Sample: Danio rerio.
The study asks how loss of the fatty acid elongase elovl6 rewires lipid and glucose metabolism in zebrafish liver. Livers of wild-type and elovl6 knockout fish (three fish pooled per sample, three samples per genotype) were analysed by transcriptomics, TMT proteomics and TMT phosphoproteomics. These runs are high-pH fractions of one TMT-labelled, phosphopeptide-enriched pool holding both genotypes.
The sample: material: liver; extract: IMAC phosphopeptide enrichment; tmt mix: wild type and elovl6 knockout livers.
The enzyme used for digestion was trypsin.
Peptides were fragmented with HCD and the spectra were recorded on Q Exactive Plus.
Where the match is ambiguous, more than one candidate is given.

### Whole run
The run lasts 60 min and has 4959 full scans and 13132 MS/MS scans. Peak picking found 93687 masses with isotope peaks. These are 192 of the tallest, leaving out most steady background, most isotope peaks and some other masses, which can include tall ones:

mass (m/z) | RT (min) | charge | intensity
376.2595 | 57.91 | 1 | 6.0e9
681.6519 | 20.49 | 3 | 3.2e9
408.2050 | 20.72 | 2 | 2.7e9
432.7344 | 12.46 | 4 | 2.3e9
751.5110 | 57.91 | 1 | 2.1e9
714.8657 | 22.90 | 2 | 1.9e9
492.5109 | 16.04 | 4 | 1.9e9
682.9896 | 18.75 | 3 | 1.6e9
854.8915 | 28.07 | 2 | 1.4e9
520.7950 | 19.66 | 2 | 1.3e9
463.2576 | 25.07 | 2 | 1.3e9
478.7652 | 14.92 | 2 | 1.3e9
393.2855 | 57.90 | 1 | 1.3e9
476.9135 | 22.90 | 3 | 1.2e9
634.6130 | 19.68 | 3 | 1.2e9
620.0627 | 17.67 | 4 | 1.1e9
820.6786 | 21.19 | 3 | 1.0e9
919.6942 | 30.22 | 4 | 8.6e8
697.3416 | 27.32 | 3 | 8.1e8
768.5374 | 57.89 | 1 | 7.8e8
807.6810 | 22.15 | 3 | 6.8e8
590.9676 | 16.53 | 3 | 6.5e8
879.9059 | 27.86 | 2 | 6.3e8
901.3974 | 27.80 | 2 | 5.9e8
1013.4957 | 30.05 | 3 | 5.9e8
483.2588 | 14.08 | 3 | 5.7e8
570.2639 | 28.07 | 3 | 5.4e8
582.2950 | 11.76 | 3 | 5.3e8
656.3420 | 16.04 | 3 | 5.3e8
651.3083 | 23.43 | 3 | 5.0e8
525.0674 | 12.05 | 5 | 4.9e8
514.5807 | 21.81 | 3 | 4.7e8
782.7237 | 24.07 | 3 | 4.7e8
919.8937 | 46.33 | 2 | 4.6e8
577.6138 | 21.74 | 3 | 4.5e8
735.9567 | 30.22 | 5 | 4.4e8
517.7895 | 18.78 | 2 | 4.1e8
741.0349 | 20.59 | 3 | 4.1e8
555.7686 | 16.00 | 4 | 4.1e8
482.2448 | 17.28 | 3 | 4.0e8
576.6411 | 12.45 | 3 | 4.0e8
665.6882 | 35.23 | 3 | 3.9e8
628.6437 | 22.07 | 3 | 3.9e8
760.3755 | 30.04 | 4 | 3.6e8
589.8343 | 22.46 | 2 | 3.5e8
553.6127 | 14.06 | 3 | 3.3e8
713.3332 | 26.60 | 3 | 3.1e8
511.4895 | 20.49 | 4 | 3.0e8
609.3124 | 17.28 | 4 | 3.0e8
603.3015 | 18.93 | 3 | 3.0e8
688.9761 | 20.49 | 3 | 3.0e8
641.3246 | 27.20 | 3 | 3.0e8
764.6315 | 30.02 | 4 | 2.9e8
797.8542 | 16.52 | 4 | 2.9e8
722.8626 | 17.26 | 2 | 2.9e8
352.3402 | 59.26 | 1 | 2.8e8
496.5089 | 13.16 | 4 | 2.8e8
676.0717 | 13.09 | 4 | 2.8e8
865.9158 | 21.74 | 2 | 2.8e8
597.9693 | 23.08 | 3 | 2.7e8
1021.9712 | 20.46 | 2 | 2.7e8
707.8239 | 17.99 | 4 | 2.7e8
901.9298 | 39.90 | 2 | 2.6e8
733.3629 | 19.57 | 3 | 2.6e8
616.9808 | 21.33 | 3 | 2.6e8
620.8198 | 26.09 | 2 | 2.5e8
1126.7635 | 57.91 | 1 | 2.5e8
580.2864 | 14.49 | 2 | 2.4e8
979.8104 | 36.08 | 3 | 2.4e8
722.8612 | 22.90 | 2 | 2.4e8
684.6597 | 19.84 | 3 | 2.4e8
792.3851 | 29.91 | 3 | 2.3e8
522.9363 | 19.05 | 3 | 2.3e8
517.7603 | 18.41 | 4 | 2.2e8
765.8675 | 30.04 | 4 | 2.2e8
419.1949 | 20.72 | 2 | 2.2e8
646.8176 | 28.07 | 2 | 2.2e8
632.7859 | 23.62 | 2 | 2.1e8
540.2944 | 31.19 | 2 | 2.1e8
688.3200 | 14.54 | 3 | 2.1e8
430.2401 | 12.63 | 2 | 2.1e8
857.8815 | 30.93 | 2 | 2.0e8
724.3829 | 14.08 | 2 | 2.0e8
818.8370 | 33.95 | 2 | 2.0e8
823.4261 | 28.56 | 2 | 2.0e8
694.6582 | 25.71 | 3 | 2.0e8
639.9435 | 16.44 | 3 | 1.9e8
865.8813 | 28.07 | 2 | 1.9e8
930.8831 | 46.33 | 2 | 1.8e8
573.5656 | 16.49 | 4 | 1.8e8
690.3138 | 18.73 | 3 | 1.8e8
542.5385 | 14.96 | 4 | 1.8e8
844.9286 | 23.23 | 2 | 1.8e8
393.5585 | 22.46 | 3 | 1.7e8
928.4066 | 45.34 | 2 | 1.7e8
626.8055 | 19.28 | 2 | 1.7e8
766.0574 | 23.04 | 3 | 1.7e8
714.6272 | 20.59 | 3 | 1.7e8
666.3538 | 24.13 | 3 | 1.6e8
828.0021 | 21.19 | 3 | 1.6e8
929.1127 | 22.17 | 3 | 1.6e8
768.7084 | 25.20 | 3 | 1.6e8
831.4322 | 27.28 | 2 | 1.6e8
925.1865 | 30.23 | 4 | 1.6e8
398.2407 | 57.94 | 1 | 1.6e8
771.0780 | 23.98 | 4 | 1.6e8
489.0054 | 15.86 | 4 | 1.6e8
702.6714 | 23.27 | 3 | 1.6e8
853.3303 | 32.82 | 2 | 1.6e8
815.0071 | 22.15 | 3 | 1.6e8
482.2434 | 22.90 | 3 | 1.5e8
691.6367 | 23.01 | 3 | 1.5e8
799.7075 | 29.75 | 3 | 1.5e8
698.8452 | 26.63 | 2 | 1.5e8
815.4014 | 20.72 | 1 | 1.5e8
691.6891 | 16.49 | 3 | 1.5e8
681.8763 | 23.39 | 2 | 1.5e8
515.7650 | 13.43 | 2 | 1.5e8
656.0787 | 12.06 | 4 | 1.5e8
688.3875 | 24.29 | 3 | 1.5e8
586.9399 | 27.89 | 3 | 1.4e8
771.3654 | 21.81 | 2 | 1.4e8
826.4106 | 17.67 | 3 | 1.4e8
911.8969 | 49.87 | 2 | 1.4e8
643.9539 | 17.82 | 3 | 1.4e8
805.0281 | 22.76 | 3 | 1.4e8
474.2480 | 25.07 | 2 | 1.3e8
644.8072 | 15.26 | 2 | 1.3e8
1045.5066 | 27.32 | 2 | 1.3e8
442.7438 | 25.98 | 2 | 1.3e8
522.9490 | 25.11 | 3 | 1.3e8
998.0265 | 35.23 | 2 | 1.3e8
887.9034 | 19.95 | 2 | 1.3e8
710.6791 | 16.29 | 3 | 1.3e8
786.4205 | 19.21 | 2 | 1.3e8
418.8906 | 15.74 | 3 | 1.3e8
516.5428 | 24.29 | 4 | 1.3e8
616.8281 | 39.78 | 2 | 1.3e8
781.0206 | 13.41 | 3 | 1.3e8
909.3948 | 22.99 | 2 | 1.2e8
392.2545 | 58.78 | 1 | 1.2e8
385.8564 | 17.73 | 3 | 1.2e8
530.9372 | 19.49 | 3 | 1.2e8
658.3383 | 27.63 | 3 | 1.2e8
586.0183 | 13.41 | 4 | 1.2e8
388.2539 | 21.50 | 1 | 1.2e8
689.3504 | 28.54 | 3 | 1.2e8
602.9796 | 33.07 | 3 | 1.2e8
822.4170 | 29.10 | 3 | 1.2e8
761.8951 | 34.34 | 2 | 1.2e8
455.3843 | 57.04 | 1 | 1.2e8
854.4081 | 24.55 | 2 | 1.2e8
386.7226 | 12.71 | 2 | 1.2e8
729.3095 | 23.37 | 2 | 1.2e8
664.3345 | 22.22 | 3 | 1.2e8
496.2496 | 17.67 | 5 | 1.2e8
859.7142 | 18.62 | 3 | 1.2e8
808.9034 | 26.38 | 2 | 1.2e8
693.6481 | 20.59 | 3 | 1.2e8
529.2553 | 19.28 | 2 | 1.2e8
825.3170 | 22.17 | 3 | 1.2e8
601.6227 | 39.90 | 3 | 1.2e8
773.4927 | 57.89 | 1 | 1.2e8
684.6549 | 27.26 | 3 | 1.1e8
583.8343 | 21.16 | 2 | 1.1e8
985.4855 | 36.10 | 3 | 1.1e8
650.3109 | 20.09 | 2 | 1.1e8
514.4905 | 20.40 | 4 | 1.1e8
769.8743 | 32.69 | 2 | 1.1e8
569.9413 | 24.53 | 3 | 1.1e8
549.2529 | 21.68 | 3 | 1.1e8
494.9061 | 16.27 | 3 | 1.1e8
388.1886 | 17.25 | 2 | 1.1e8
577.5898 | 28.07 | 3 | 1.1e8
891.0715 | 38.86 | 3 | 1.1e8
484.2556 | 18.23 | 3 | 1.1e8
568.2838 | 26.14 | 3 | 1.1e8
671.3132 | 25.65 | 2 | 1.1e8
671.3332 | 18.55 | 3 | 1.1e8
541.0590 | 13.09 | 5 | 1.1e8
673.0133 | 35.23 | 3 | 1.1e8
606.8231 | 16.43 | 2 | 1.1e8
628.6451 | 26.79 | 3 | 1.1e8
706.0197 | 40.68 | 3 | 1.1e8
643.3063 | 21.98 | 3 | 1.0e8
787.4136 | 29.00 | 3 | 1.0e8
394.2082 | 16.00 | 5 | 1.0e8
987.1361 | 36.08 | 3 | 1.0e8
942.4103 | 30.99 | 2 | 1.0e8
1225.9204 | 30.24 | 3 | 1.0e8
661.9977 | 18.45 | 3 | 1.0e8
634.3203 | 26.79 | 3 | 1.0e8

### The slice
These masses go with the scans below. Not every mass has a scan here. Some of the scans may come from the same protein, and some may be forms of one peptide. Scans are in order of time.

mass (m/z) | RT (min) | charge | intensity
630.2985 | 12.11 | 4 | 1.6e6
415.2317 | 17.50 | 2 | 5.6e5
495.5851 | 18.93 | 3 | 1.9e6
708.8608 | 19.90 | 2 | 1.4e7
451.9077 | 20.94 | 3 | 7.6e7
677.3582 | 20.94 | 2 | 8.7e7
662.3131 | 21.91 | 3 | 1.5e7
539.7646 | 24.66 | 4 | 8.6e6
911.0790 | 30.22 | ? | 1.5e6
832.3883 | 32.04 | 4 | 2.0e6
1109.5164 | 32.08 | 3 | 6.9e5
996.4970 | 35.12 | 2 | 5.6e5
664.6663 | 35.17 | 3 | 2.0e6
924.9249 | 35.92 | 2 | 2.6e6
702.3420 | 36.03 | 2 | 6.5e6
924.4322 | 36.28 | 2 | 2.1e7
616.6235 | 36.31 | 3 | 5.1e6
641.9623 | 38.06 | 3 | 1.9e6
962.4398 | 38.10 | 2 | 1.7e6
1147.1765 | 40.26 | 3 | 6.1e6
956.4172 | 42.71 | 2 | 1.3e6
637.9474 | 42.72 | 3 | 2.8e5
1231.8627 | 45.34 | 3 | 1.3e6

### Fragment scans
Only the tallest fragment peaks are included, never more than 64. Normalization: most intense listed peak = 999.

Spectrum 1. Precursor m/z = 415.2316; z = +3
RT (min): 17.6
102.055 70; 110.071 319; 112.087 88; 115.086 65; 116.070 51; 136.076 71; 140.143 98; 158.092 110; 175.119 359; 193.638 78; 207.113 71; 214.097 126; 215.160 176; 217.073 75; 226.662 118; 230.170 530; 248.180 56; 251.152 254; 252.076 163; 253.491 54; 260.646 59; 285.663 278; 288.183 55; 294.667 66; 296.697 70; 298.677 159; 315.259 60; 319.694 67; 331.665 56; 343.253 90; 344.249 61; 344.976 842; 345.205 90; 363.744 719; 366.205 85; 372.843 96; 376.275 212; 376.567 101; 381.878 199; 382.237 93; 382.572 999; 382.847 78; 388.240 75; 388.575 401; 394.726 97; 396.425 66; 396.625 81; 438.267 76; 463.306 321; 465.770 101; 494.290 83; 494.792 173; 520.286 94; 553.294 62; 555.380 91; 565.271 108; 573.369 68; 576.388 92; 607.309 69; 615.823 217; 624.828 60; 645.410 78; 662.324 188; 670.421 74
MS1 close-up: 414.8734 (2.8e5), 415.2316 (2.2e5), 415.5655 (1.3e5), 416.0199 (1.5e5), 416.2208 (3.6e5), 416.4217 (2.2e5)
ID: unknown

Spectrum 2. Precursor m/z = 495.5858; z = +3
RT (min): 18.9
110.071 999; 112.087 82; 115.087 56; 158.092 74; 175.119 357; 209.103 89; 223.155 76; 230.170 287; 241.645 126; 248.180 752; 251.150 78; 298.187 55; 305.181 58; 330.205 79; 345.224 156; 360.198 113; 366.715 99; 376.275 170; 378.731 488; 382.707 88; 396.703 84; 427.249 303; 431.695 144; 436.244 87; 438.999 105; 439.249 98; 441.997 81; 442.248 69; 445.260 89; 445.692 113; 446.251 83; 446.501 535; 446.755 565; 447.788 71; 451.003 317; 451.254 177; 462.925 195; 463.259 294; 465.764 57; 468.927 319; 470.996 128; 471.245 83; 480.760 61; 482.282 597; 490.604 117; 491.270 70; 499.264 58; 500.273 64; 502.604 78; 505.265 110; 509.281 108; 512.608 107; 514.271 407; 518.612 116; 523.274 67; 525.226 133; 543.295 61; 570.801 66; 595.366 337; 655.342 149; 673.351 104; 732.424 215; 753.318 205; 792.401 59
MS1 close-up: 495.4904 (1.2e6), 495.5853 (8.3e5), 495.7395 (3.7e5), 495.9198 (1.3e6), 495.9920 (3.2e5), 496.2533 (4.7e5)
ID: [TMT6plex]-S[Phospho]QPMHIHAVR - 0.99
Peaks accounted for: 175.12 is y1, 345.22 is y3, 482.28 is y4, 241.65 is y4^2, 595.37 is y5, 298.19 is y5^2, 732.42 is y6, 366.72 is y6^2, 480.76 is y8^2, 525.23 is b2, 753.32 is b4, 445.69 is b5^2, 158.09 is y1-17, 427.25 is b2-98, 655.34 is b4-98, 792.40 is b5-98, 396.70 is b5-98^2, 462.93 is prec-98^3, 110.07 is H immonium, 112.09 is R-17 immonium, 230.17 is cleaved tag, 463.26 is prec-98^3 iso1

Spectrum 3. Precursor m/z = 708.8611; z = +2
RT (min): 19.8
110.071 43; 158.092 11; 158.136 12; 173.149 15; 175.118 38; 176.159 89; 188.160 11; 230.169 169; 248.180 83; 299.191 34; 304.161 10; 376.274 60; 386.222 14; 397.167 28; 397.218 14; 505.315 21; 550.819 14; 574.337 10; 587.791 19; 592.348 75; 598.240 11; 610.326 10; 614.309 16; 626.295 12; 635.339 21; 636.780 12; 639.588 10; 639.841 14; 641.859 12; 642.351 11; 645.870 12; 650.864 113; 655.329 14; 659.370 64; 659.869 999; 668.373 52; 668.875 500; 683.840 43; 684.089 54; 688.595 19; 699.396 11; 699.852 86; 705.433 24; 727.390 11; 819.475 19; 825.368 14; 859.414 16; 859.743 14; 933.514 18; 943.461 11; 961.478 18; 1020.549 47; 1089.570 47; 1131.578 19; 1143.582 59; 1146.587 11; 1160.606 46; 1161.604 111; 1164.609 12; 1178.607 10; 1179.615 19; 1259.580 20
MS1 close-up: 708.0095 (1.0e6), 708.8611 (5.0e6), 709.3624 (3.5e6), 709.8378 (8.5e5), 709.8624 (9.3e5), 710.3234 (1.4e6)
ID: [TMT6plex]-S[Phospho]SNNISEK[TMT6plex] - 0.99
Peaks accounted for: 376.27 is y1, 505.32 is y2, 592.35 is y3, 705.43 is y4, 819.48 is y5, 933.51 is y6, 1020.55 is y7, 397.17 is b1, 598.24 is b3, 825.37 is b5, 574.34 is y3-18, 386.22 is b2-98, 614.31 is b4-98, 727.39 is b5-98, 943.46 is b7-98, 659.87 is prec-98^2, 699.85 is prec-18^2, 230.17 is cleaved tag

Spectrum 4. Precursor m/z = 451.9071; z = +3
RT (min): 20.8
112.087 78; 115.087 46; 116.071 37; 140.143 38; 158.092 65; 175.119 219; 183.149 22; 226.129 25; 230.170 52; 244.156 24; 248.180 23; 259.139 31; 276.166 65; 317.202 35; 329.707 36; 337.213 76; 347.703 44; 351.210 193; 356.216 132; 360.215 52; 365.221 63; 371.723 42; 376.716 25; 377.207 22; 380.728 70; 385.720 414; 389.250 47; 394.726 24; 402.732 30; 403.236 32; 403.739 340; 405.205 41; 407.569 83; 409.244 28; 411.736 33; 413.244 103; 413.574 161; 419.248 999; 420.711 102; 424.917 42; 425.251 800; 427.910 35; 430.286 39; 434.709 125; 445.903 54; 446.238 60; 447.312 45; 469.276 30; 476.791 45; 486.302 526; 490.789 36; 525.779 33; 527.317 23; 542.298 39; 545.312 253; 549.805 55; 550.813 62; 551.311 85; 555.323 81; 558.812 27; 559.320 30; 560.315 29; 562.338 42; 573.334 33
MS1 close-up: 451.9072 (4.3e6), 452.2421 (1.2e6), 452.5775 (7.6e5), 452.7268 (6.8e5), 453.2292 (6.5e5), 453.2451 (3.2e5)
ID: [TMT6plex]-SLDRS[Phospho]PLTR - 0.99
Peaks accounted for: 175.12 is y1, 276.17 is y2, 389.25 is y3, 486.30 is y4, 405.21 is y6^2, 317.20 is b1, 430.29 is b2, 545.31 is b3, 351.21 is b4^2, 434.71 is b5^2, 158.09 is y1-17, 259.14 is y2-17, 469.28 is y4-17, 555.32 is y5-98, 356.22 is y6-98^2, 385.72 is b5-98^2, 490.79 is b7-98^2, 419.25 is prec-98^3, 445.90 is prec-18^3, 112.09 is R-17 immonium, 230.17 is cleaved tag, 446.24 is prec-18^3 iso1

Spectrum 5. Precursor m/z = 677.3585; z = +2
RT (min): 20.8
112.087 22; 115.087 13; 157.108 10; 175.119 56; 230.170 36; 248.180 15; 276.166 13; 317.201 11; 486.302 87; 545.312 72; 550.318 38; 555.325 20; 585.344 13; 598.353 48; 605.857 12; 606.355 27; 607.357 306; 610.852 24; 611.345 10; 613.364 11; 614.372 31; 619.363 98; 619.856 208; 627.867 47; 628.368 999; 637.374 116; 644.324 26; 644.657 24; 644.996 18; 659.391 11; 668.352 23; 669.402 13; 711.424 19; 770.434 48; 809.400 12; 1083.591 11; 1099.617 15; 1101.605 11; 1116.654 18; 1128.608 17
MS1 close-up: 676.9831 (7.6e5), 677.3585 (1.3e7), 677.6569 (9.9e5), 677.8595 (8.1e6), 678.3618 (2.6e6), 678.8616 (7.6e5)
The same neutral mass as scan 4, at another charge and at about the same time. Recurring here: that scan's b1, b3, y1, y2 and y4.
ID: [TMT6plex]-SLDRS[Phospho]PLTR - 0.99
Peaks accounted for: 175.12 is y1, 276.17 is y2, 486.30 is y4, 809.40 is y6, 317.20 is b1, 545.31 is b3, 157.11 is y1-18, 555.33 is y5-98, 711.42 is y6-98, 770.43 is b5-98, 628.37 is prec-98^2, 668.35 is prec-18^2, 112.09 is R-17 immonium, 230.17 is cleaved tag

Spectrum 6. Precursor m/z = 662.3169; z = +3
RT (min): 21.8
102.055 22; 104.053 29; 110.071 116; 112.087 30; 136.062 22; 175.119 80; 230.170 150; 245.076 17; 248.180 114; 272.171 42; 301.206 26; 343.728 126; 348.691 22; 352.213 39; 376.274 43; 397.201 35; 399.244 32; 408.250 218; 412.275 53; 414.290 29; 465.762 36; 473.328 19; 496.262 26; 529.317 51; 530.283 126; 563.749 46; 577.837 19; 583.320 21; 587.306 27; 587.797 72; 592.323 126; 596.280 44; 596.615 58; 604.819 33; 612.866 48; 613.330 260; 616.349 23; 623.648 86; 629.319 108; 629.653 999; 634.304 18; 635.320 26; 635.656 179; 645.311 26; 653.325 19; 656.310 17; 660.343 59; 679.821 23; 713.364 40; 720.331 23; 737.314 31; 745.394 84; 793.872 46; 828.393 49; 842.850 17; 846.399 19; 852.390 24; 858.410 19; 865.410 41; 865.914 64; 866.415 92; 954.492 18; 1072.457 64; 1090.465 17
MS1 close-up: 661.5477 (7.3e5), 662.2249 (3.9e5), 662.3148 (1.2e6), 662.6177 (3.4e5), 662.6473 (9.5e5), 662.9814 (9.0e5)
ID: no confident match

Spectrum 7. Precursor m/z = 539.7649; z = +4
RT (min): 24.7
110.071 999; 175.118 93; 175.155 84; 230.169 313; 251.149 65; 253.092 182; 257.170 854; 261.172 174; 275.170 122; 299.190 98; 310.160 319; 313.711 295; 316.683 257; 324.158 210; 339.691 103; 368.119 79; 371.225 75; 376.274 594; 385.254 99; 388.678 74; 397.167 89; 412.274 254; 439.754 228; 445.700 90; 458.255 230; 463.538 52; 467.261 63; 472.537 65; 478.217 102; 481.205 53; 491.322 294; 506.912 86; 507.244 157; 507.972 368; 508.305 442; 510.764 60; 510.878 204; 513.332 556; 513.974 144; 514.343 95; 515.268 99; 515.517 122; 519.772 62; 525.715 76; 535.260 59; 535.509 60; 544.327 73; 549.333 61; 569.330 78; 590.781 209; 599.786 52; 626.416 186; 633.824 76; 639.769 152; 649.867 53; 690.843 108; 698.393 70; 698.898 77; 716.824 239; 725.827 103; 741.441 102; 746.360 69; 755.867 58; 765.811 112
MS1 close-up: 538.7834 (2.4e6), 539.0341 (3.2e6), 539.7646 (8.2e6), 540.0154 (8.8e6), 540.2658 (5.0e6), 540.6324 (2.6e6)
ID: [TMT6plex]-S[Phospho]IHENC[Carbamidomethyl]LDHDIHK[TMT6plex] - 0.99
Peaks accounted for: 376.27 is y1, 513.33 is y2, 257.17 is y2^2, 626.42 is y3, 313.71 is y3^2, 741.44 is y4, 371.23 is y4^2, 439.75 is y5^2, 633.82 is y8^2, 690.84 is y9^2, 397.17 is b1, 324.16 is b3^2, 388.68 is b4^2, 445.70 is b5^2, 525.72 is b6^2, 639.77 is b8^2, 472.54 is b9^3, 765.81 is b10^2, 510.88 is b10^3, 746.36 is y10-18^2, 412.27 is b2-98, 549.33 is b3-98, 275.17 is b3-98^2, 339.69 is b4-98^2, 590.78 is b8-98^2, 716.82 is b10-98^2, 515.27 is prec-98^4, 535.26 is prec-18^4, 535.51 is prec-17^4, 251.15 is IH internal, 253.09 is DH internal, 368.12 is DHD internal, 481.21 is LDHD internal, 110.07 is H immonium, 230.17 is cleaved tag, 515.52 is prec-98^4 iso1

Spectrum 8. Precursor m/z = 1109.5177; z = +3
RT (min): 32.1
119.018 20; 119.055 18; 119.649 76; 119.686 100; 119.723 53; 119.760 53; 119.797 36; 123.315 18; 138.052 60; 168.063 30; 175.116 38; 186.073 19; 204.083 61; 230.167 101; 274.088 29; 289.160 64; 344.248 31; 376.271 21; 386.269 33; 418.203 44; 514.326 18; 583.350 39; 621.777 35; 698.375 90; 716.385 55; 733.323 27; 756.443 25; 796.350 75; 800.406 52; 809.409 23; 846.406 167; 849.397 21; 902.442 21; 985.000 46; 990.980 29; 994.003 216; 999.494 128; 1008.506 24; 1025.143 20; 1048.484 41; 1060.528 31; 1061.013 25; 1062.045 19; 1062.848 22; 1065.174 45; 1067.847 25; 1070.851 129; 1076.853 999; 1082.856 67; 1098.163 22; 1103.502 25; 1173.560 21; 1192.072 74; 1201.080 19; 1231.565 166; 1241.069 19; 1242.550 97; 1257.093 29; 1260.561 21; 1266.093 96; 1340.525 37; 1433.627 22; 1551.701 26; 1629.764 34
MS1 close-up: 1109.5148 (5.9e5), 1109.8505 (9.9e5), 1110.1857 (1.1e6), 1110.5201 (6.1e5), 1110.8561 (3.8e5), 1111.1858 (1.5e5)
ID: [TMT6plex]-RQS[Phospho]DGEENDK[TMT6plex]PVSDGNVDLWEENR - 0.99
Peaks accounted for: 175.12 is y1, 289.16 is y2, 418.20 is y3, 733.32 is y5, 846.41 is y6, 1231.57 is y10, 1433.63 is y12, 994.00 is y15^2, 1266.09 is y20^2, 386.27 is b1, 514.33 is b2, 796.35 is b4, 1340.53 is b9, 849.40 is b10^2, 990.98 is b13^2, 1048.48 is b14^2, 1241.07 is b18^2, 985.00 is y15-18^2, 1257.09 is y20-18^2, 583.35 is b3-98, 698.38 is b4-98, 1242.55 is b9-98, 621.78 is b9-98^2, 800.41 is b10-98^2, 999.49 is b14-98^2, 1192.07 is b18-98^2, 1076.85 is prec-98^3, 1103.50 is prec-18^3

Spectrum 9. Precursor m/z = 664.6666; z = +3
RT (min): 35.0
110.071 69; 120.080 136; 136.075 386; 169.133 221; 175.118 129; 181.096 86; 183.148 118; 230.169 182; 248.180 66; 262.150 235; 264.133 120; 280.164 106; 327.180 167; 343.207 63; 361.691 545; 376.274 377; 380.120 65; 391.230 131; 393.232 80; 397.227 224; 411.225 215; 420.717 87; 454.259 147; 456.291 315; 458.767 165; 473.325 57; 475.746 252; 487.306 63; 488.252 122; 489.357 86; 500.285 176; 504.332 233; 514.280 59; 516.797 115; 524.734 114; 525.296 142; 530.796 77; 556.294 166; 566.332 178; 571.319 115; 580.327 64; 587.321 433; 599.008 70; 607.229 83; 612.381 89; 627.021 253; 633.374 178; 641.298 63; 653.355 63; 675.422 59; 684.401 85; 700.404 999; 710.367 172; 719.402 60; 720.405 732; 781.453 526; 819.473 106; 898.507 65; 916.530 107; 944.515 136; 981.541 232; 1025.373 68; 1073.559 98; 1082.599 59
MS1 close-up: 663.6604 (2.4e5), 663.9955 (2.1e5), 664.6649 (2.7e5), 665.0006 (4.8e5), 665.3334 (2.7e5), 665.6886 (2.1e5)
ID: [TMT6plex]-SHAQS[Phospho]VEYPLDLPAR - 0.99
Peaks accounted for: 175.12 is y1, 343.21 is y3, 456.29 is y4, 571.32 is y5, 684.40 is y6, 781.45 is y7, 391.23 is y7^2, 944.52 is y8, 1073.56 is y9, 454.26 is b2, 525.30 is b3, 653.36 is b4, 327.18 is b4^2, 524.73 is b7^2, 361.69 is b5-98^2, 411.23 is b6-98^2, 475.75 is b7-98^2, 110.07 is H immonium, 136.08 is Y immonium, 230.17 is cleaved tag

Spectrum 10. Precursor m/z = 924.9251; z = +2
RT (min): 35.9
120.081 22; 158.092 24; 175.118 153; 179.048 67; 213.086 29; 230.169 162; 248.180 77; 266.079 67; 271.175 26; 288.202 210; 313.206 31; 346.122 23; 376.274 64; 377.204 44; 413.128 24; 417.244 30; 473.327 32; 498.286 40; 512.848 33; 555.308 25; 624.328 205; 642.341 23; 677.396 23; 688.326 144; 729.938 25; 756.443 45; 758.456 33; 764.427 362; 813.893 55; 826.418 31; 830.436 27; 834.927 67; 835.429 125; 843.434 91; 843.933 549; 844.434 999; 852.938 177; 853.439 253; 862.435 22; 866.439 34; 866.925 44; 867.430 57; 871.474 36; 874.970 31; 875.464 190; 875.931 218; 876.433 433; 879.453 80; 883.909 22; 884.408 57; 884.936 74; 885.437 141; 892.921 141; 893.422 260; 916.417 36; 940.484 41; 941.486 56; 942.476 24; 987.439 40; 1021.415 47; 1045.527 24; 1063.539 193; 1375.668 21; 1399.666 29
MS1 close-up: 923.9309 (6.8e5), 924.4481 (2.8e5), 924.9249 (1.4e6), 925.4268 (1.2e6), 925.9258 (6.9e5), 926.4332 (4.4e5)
ID: [TMT6plex]-M[Oxidation]GQGSPS[Phospho]N[Deamidated]SFIEIR - 0.70; else other - 0.30
Peaks accounted for: 175.12 is y1, 288.20 is y2, 417.24 is y3, 677.40 is y5, 764.43 is y6, 879.45 is y7, 377.20 is b1, 158.09 is y1-17, 271.18 is y2-17, 862.44 is y7-17, 1045.53 is y9-98, 498.29 is b3-64, 555.31 is b4-64, 642.34 is b5-64, 688.33 is b5-18, 987.44 is b8-98, 1021.42 is b8-64, 875.93 is prec-98^2, 892.92 is prec-64^2, 120.08 is F immonium, 230.17 is cleaved tag, 876.43 is prec-98^2 iso1, 893.42 is prec-64^2 iso1

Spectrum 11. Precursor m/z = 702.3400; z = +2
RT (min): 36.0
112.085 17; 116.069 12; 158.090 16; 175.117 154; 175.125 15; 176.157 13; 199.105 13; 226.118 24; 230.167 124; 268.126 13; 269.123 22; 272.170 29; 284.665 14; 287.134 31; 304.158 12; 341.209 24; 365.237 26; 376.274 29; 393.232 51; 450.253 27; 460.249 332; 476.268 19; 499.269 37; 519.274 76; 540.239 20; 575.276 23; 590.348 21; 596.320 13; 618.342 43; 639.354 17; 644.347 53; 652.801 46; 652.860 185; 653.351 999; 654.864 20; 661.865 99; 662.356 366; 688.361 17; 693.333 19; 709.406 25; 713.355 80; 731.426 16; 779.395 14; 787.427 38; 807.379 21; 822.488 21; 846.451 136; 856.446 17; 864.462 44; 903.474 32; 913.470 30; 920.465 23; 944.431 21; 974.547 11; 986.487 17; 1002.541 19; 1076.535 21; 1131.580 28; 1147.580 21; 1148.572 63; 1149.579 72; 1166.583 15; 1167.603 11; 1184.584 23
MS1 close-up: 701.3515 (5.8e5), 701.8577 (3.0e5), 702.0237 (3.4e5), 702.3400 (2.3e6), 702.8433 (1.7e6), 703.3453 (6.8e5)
ID: [TMT6plex]-YGS[Phospho]VLDGVER - 0.99
Peaks accounted for: 175.12 is y1, 304.16 is y2, 460.25 is y4, 575.28 is y5, 688.36 is y6, 787.43 is y7, 393.23 is b1, 450.25 is b2, 944.43 is b6, 158.09 is y1-17, 287.13 is y2-17, 856.45 is y8-98, 913.47 is y9-98, 519.27 is b3-98, 618.34 is b4-98, 731.43 is b5-98, 846.45 is b6-98, 903.47 is b7-98, 1002.54 is b8-98, 1131.58 is b9-98, 365.24 is a1, 653.35 is prec-98^2, 693.33 is prec-18^2, 112.09 is R-17 immonium, 230.17 is cleaved tag

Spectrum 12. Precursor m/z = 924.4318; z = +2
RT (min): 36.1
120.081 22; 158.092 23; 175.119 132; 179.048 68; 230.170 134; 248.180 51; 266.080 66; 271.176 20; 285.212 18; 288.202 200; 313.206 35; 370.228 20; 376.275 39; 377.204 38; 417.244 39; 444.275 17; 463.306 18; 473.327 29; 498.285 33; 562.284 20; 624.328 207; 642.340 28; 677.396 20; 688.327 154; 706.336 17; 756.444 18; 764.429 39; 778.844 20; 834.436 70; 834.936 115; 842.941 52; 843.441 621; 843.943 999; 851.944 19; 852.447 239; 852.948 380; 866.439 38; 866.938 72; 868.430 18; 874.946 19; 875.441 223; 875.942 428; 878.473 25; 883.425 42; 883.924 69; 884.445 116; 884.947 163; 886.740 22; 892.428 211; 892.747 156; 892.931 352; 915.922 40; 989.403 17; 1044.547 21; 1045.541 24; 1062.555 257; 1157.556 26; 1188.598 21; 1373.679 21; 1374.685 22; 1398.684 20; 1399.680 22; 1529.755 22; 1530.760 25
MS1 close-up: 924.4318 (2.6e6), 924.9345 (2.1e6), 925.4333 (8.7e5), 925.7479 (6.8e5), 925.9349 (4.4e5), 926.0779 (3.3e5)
ID: [TMT6plex]-M[Oxidation]GQGS[Phospho]PSNSFIEIR - 0.98
Peaks accounted for: 175.12 is y1, 288.20 is y2, 417.24 is y3, 677.40 is y5, 764.43 is y6, 878.47 is y7, 1062.56 is y9, 377.20 is b1, 562.28 is b3, 158.09 is y1-17, 271.18 is y2-17, 1044.55 is y9-18, 1188.60 is y11-98, 1373.68 is y13-98, 370.23 is b2-64, 498.29 is b3-64, 688.33 is b5-98, 875.44 is prec-98^2, 892.43 is prec-64^2, 915.92 is prec-17^2, 120.08 is F immonium, 230.17 is cleaved tag, 875.94 is prec-98^2 iso1, 892.93 is prec-64^2 iso1, 1045.54 is y9-18 iso1, 1374.69 is y13-98 iso1

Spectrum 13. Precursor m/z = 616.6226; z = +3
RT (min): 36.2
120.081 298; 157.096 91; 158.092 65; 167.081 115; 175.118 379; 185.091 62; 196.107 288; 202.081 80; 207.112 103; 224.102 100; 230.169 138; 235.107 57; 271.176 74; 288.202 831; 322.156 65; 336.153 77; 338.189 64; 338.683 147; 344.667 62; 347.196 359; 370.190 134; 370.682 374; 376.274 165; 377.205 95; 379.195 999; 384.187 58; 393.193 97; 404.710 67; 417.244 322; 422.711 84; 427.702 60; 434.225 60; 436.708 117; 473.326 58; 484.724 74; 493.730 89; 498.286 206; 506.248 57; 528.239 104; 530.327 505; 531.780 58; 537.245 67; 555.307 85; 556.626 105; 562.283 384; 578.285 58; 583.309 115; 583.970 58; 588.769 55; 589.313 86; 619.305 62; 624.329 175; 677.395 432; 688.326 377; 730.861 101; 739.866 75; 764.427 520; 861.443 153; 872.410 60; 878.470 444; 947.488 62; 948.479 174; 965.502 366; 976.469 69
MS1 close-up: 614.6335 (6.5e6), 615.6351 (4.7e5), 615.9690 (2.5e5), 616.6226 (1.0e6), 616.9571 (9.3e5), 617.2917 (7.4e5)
The same neutral mass as scan 12, at another charge and at about the same time. Shared peaks include scan 12's b1, b3, y1, y2, y3, y5, y6 and y7.
ID: [TMT6plex]-M[Oxidation]GQGS[Phospho]PSNSFIEIR - 0.99
Peaks accounted for: 175.12 is y1, 288.20 is y2, 417.24 is y3, 530.33 is y4, 677.40 is y5, 764.43 is y6, 878.47 is y7, 965.50 is y8, 531.78 is y9^2, 377.21 is b1, 434.23 is b2, 562.28 is b3, 619.31 is b4, 158.09 is y1-17, 271.18 is y2-17, 861.44 is y7-17, 947.49 is y8-18, 948.48 is y8-17, 498.29 is b3-64, 555.31 is b4-64, 688.33 is b5-98, 872.41 is b7-98, 157.10 is PS-28 internal, 167.08 is PS-18 internal, 185.09 is PS internal, 202.08 is SN internal, 207.11 is SF-28 internal, 235.11 is SF internal, 120.08 is F immonium, 230.17 is cleaved tag

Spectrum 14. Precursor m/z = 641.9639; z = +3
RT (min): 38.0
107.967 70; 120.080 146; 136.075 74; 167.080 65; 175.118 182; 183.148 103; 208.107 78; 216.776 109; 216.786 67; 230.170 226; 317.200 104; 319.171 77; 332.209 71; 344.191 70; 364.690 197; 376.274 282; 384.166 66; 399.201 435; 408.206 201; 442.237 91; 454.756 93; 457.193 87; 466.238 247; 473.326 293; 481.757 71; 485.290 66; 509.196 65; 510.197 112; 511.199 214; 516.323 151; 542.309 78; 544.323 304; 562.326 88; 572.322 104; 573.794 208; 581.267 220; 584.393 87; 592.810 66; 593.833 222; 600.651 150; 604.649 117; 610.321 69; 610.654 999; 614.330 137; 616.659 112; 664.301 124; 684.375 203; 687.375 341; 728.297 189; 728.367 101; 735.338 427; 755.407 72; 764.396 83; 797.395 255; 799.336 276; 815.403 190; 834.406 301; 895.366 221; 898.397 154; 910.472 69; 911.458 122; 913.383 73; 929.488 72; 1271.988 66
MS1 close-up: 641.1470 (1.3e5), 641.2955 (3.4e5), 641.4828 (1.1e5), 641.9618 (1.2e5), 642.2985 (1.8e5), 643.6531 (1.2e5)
ID: [TMT6plex]-SVS[Phospho]ENSLVAM[Oxidation]DFSGR - 0.98
Peaks accounted for: 175.12 is y1, 319.17 is y3, 466.24 is y4, 581.27 is y5, 728.30 is y6, 799.34 is y7, 898.40 is y8, 317.20 is b1, 913.38 is b6, 664.30 is y6-64, 735.34 is y7-64, 834.41 is y8-64, 485.29 is b3-98, 614.33 is b4-98, 728.37 is b5-98, 815.40 is b6-98, 895.37 is b6-18, 120.08 is F immonium, 230.17 is cleaved tag

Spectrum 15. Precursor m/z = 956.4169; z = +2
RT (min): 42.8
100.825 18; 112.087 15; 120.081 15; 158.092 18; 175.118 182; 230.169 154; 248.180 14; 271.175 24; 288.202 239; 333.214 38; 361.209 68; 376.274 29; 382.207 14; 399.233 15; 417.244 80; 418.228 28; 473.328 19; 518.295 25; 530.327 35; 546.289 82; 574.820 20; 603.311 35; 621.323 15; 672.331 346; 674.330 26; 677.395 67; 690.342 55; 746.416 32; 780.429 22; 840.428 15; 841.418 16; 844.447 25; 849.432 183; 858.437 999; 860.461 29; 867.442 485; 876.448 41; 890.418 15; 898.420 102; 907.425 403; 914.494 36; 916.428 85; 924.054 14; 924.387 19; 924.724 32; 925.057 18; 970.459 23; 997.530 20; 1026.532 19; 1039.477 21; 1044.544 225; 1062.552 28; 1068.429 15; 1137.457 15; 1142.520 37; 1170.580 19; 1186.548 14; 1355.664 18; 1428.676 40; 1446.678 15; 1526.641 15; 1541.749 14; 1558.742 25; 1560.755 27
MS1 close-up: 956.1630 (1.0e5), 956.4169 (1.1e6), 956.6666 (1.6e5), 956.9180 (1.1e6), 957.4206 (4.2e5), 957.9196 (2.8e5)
Compared with scan 12, the neutral mass is about 63.97 Da heavier. The peaks in common include that scan's y1, y2, y3 and y5.
ID: [TMT6plex]-MGQGS[Phospho]PSNS[Phospho]FIEIR - 0.98
Peaks accounted for: 175.12 is y1, 288.20 is y2, 417.24 is y3, 530.33 is y4, 677.40 is y5, 1142.52 is y9, 361.21 is b1, 418.23 is b2, 546.29 is b3, 603.31 is b4, 1068.43 is b8, 158.09 is y1-17, 271.18 is y2-17, 399.23 is y3-18, 746.42 is y6-98, 860.46 is y7-98, 1044.54 is y9-98, 672.33 is b5-98, 970.46 is b8-98, 1137.46 is b9-98, 1526.64 is b12-98, 333.21 is a1, 518.30 is a3, 907.43 is prec-98^2, 112.09 is R-17 immonium, 120.08 is F immonium, 230.17 is cleaved tag

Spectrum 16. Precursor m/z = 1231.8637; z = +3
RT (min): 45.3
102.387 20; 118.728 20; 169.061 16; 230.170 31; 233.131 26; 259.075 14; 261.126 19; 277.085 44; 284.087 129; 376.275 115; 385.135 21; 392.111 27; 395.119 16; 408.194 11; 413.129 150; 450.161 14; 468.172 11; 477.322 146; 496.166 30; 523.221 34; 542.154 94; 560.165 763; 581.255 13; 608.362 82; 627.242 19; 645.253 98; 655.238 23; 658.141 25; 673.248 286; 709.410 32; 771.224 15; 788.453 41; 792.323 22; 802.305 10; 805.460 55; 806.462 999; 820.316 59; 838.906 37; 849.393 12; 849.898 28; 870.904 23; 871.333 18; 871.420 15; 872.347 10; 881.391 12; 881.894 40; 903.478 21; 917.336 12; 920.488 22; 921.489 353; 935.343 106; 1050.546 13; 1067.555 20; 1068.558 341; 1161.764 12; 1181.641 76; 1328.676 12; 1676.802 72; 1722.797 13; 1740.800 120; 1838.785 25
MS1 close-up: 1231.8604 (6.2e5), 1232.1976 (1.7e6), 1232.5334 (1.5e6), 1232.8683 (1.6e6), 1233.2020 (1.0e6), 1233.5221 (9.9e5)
ID: unidentified

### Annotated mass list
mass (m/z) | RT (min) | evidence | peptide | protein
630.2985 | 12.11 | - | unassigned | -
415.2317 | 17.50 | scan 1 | unassigned | -
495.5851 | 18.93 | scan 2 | [TMT6plex]-S[Phospho]QPMHIHAVR | grb10a
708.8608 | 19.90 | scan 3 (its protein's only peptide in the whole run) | [TMT6plex]-S[Phospho]SNNISEK[TMT6plex] | abcg2c (rests on one peptide)
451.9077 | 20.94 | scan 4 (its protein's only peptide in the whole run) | [TMT6plex]-SLDRS[Phospho]PLTR | Kinesin-like protein KIF21A isoform X1 (A0AC58JCF5) (rests on one peptide)
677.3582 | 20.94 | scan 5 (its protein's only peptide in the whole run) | [TMT6plex]-SLDRS[Phospho]PLTR | Kinesin-like protein KIF21A isoform X1 (A0AC58JCF5) (rests on one peptide)
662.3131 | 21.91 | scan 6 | unassigned | -
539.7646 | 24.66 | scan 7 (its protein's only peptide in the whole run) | [TMT6plex]-S[Phospho]IHENC[Carbamidomethyl]LDHDIHK[TMT6plex] | si:dkeyp-82a1.6 (rests on one peptide)
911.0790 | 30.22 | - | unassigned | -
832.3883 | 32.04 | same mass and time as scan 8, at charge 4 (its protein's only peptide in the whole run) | [TMT6plex]-RQS[Phospho]DGEENDK[TMT6plex]PVSDGNVDLWEENR | stx18 (rests on one peptide)
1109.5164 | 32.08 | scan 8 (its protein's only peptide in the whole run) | [TMT6plex]-RQS[Phospho]DGEENDK[TMT6plex]PVSDGNVDLWEENR | stx18 (rests on one peptide)
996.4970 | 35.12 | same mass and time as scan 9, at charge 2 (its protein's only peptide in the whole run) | [TMT6plex]-SHAQS[Phospho]VEYPLDLPAR | matr3l1.1 (rests on one peptide)
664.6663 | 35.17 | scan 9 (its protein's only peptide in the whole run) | [TMT6plex]-SHAQS[Phospho]VEYPLDLPAR | matr3l1.1 (rests on one peptide)
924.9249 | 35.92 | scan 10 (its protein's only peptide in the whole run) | [TMT6plex]-M[Oxidation]GQGSPS[Phospho]N[Deamidated]SFIEIR (uncertain) | optn, if the peptide is right (rests on one peptide)
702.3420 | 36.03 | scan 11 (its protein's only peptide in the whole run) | [TMT6plex]-YGS[Phospho]VLDGVER | iqgap1 (rests on one peptide)
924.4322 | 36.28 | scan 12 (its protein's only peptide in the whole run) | [TMT6plex]-M[Oxidation]GQGS[Phospho]PSNSFIEIR | optn (rests on one peptide)
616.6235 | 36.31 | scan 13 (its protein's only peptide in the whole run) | [TMT6plex]-M[Oxidation]GQGS[Phospho]PSNSFIEIR | optn (rests on one peptide)
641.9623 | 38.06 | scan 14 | [TMT6plex]-SVS[Phospho]ENSLVAM[Oxidation]DFSGR | grb10a
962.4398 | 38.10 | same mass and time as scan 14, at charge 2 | [TMT6plex]-SVS[Phospho]ENSLVAM[Oxidation]DFSGR | grb10a
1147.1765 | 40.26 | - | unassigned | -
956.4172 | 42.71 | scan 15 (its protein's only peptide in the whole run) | [TMT6plex]-MGQGS[Phospho]PSNS[Phospho]FIEIR | optn (rests on one peptide)
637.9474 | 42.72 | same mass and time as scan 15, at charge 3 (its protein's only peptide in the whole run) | [TMT6plex]-MGQGS[Phospho]PSNS[Phospho]FIEIR | optn (rests on one peptide)
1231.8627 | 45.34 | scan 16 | unassigned | -

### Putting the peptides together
- Scans 2 and 14: 2 peptides of Grb10 protein (grb10a, Q68EG5). These scans cover residues 121-130 and 434-448 of its 602 residues.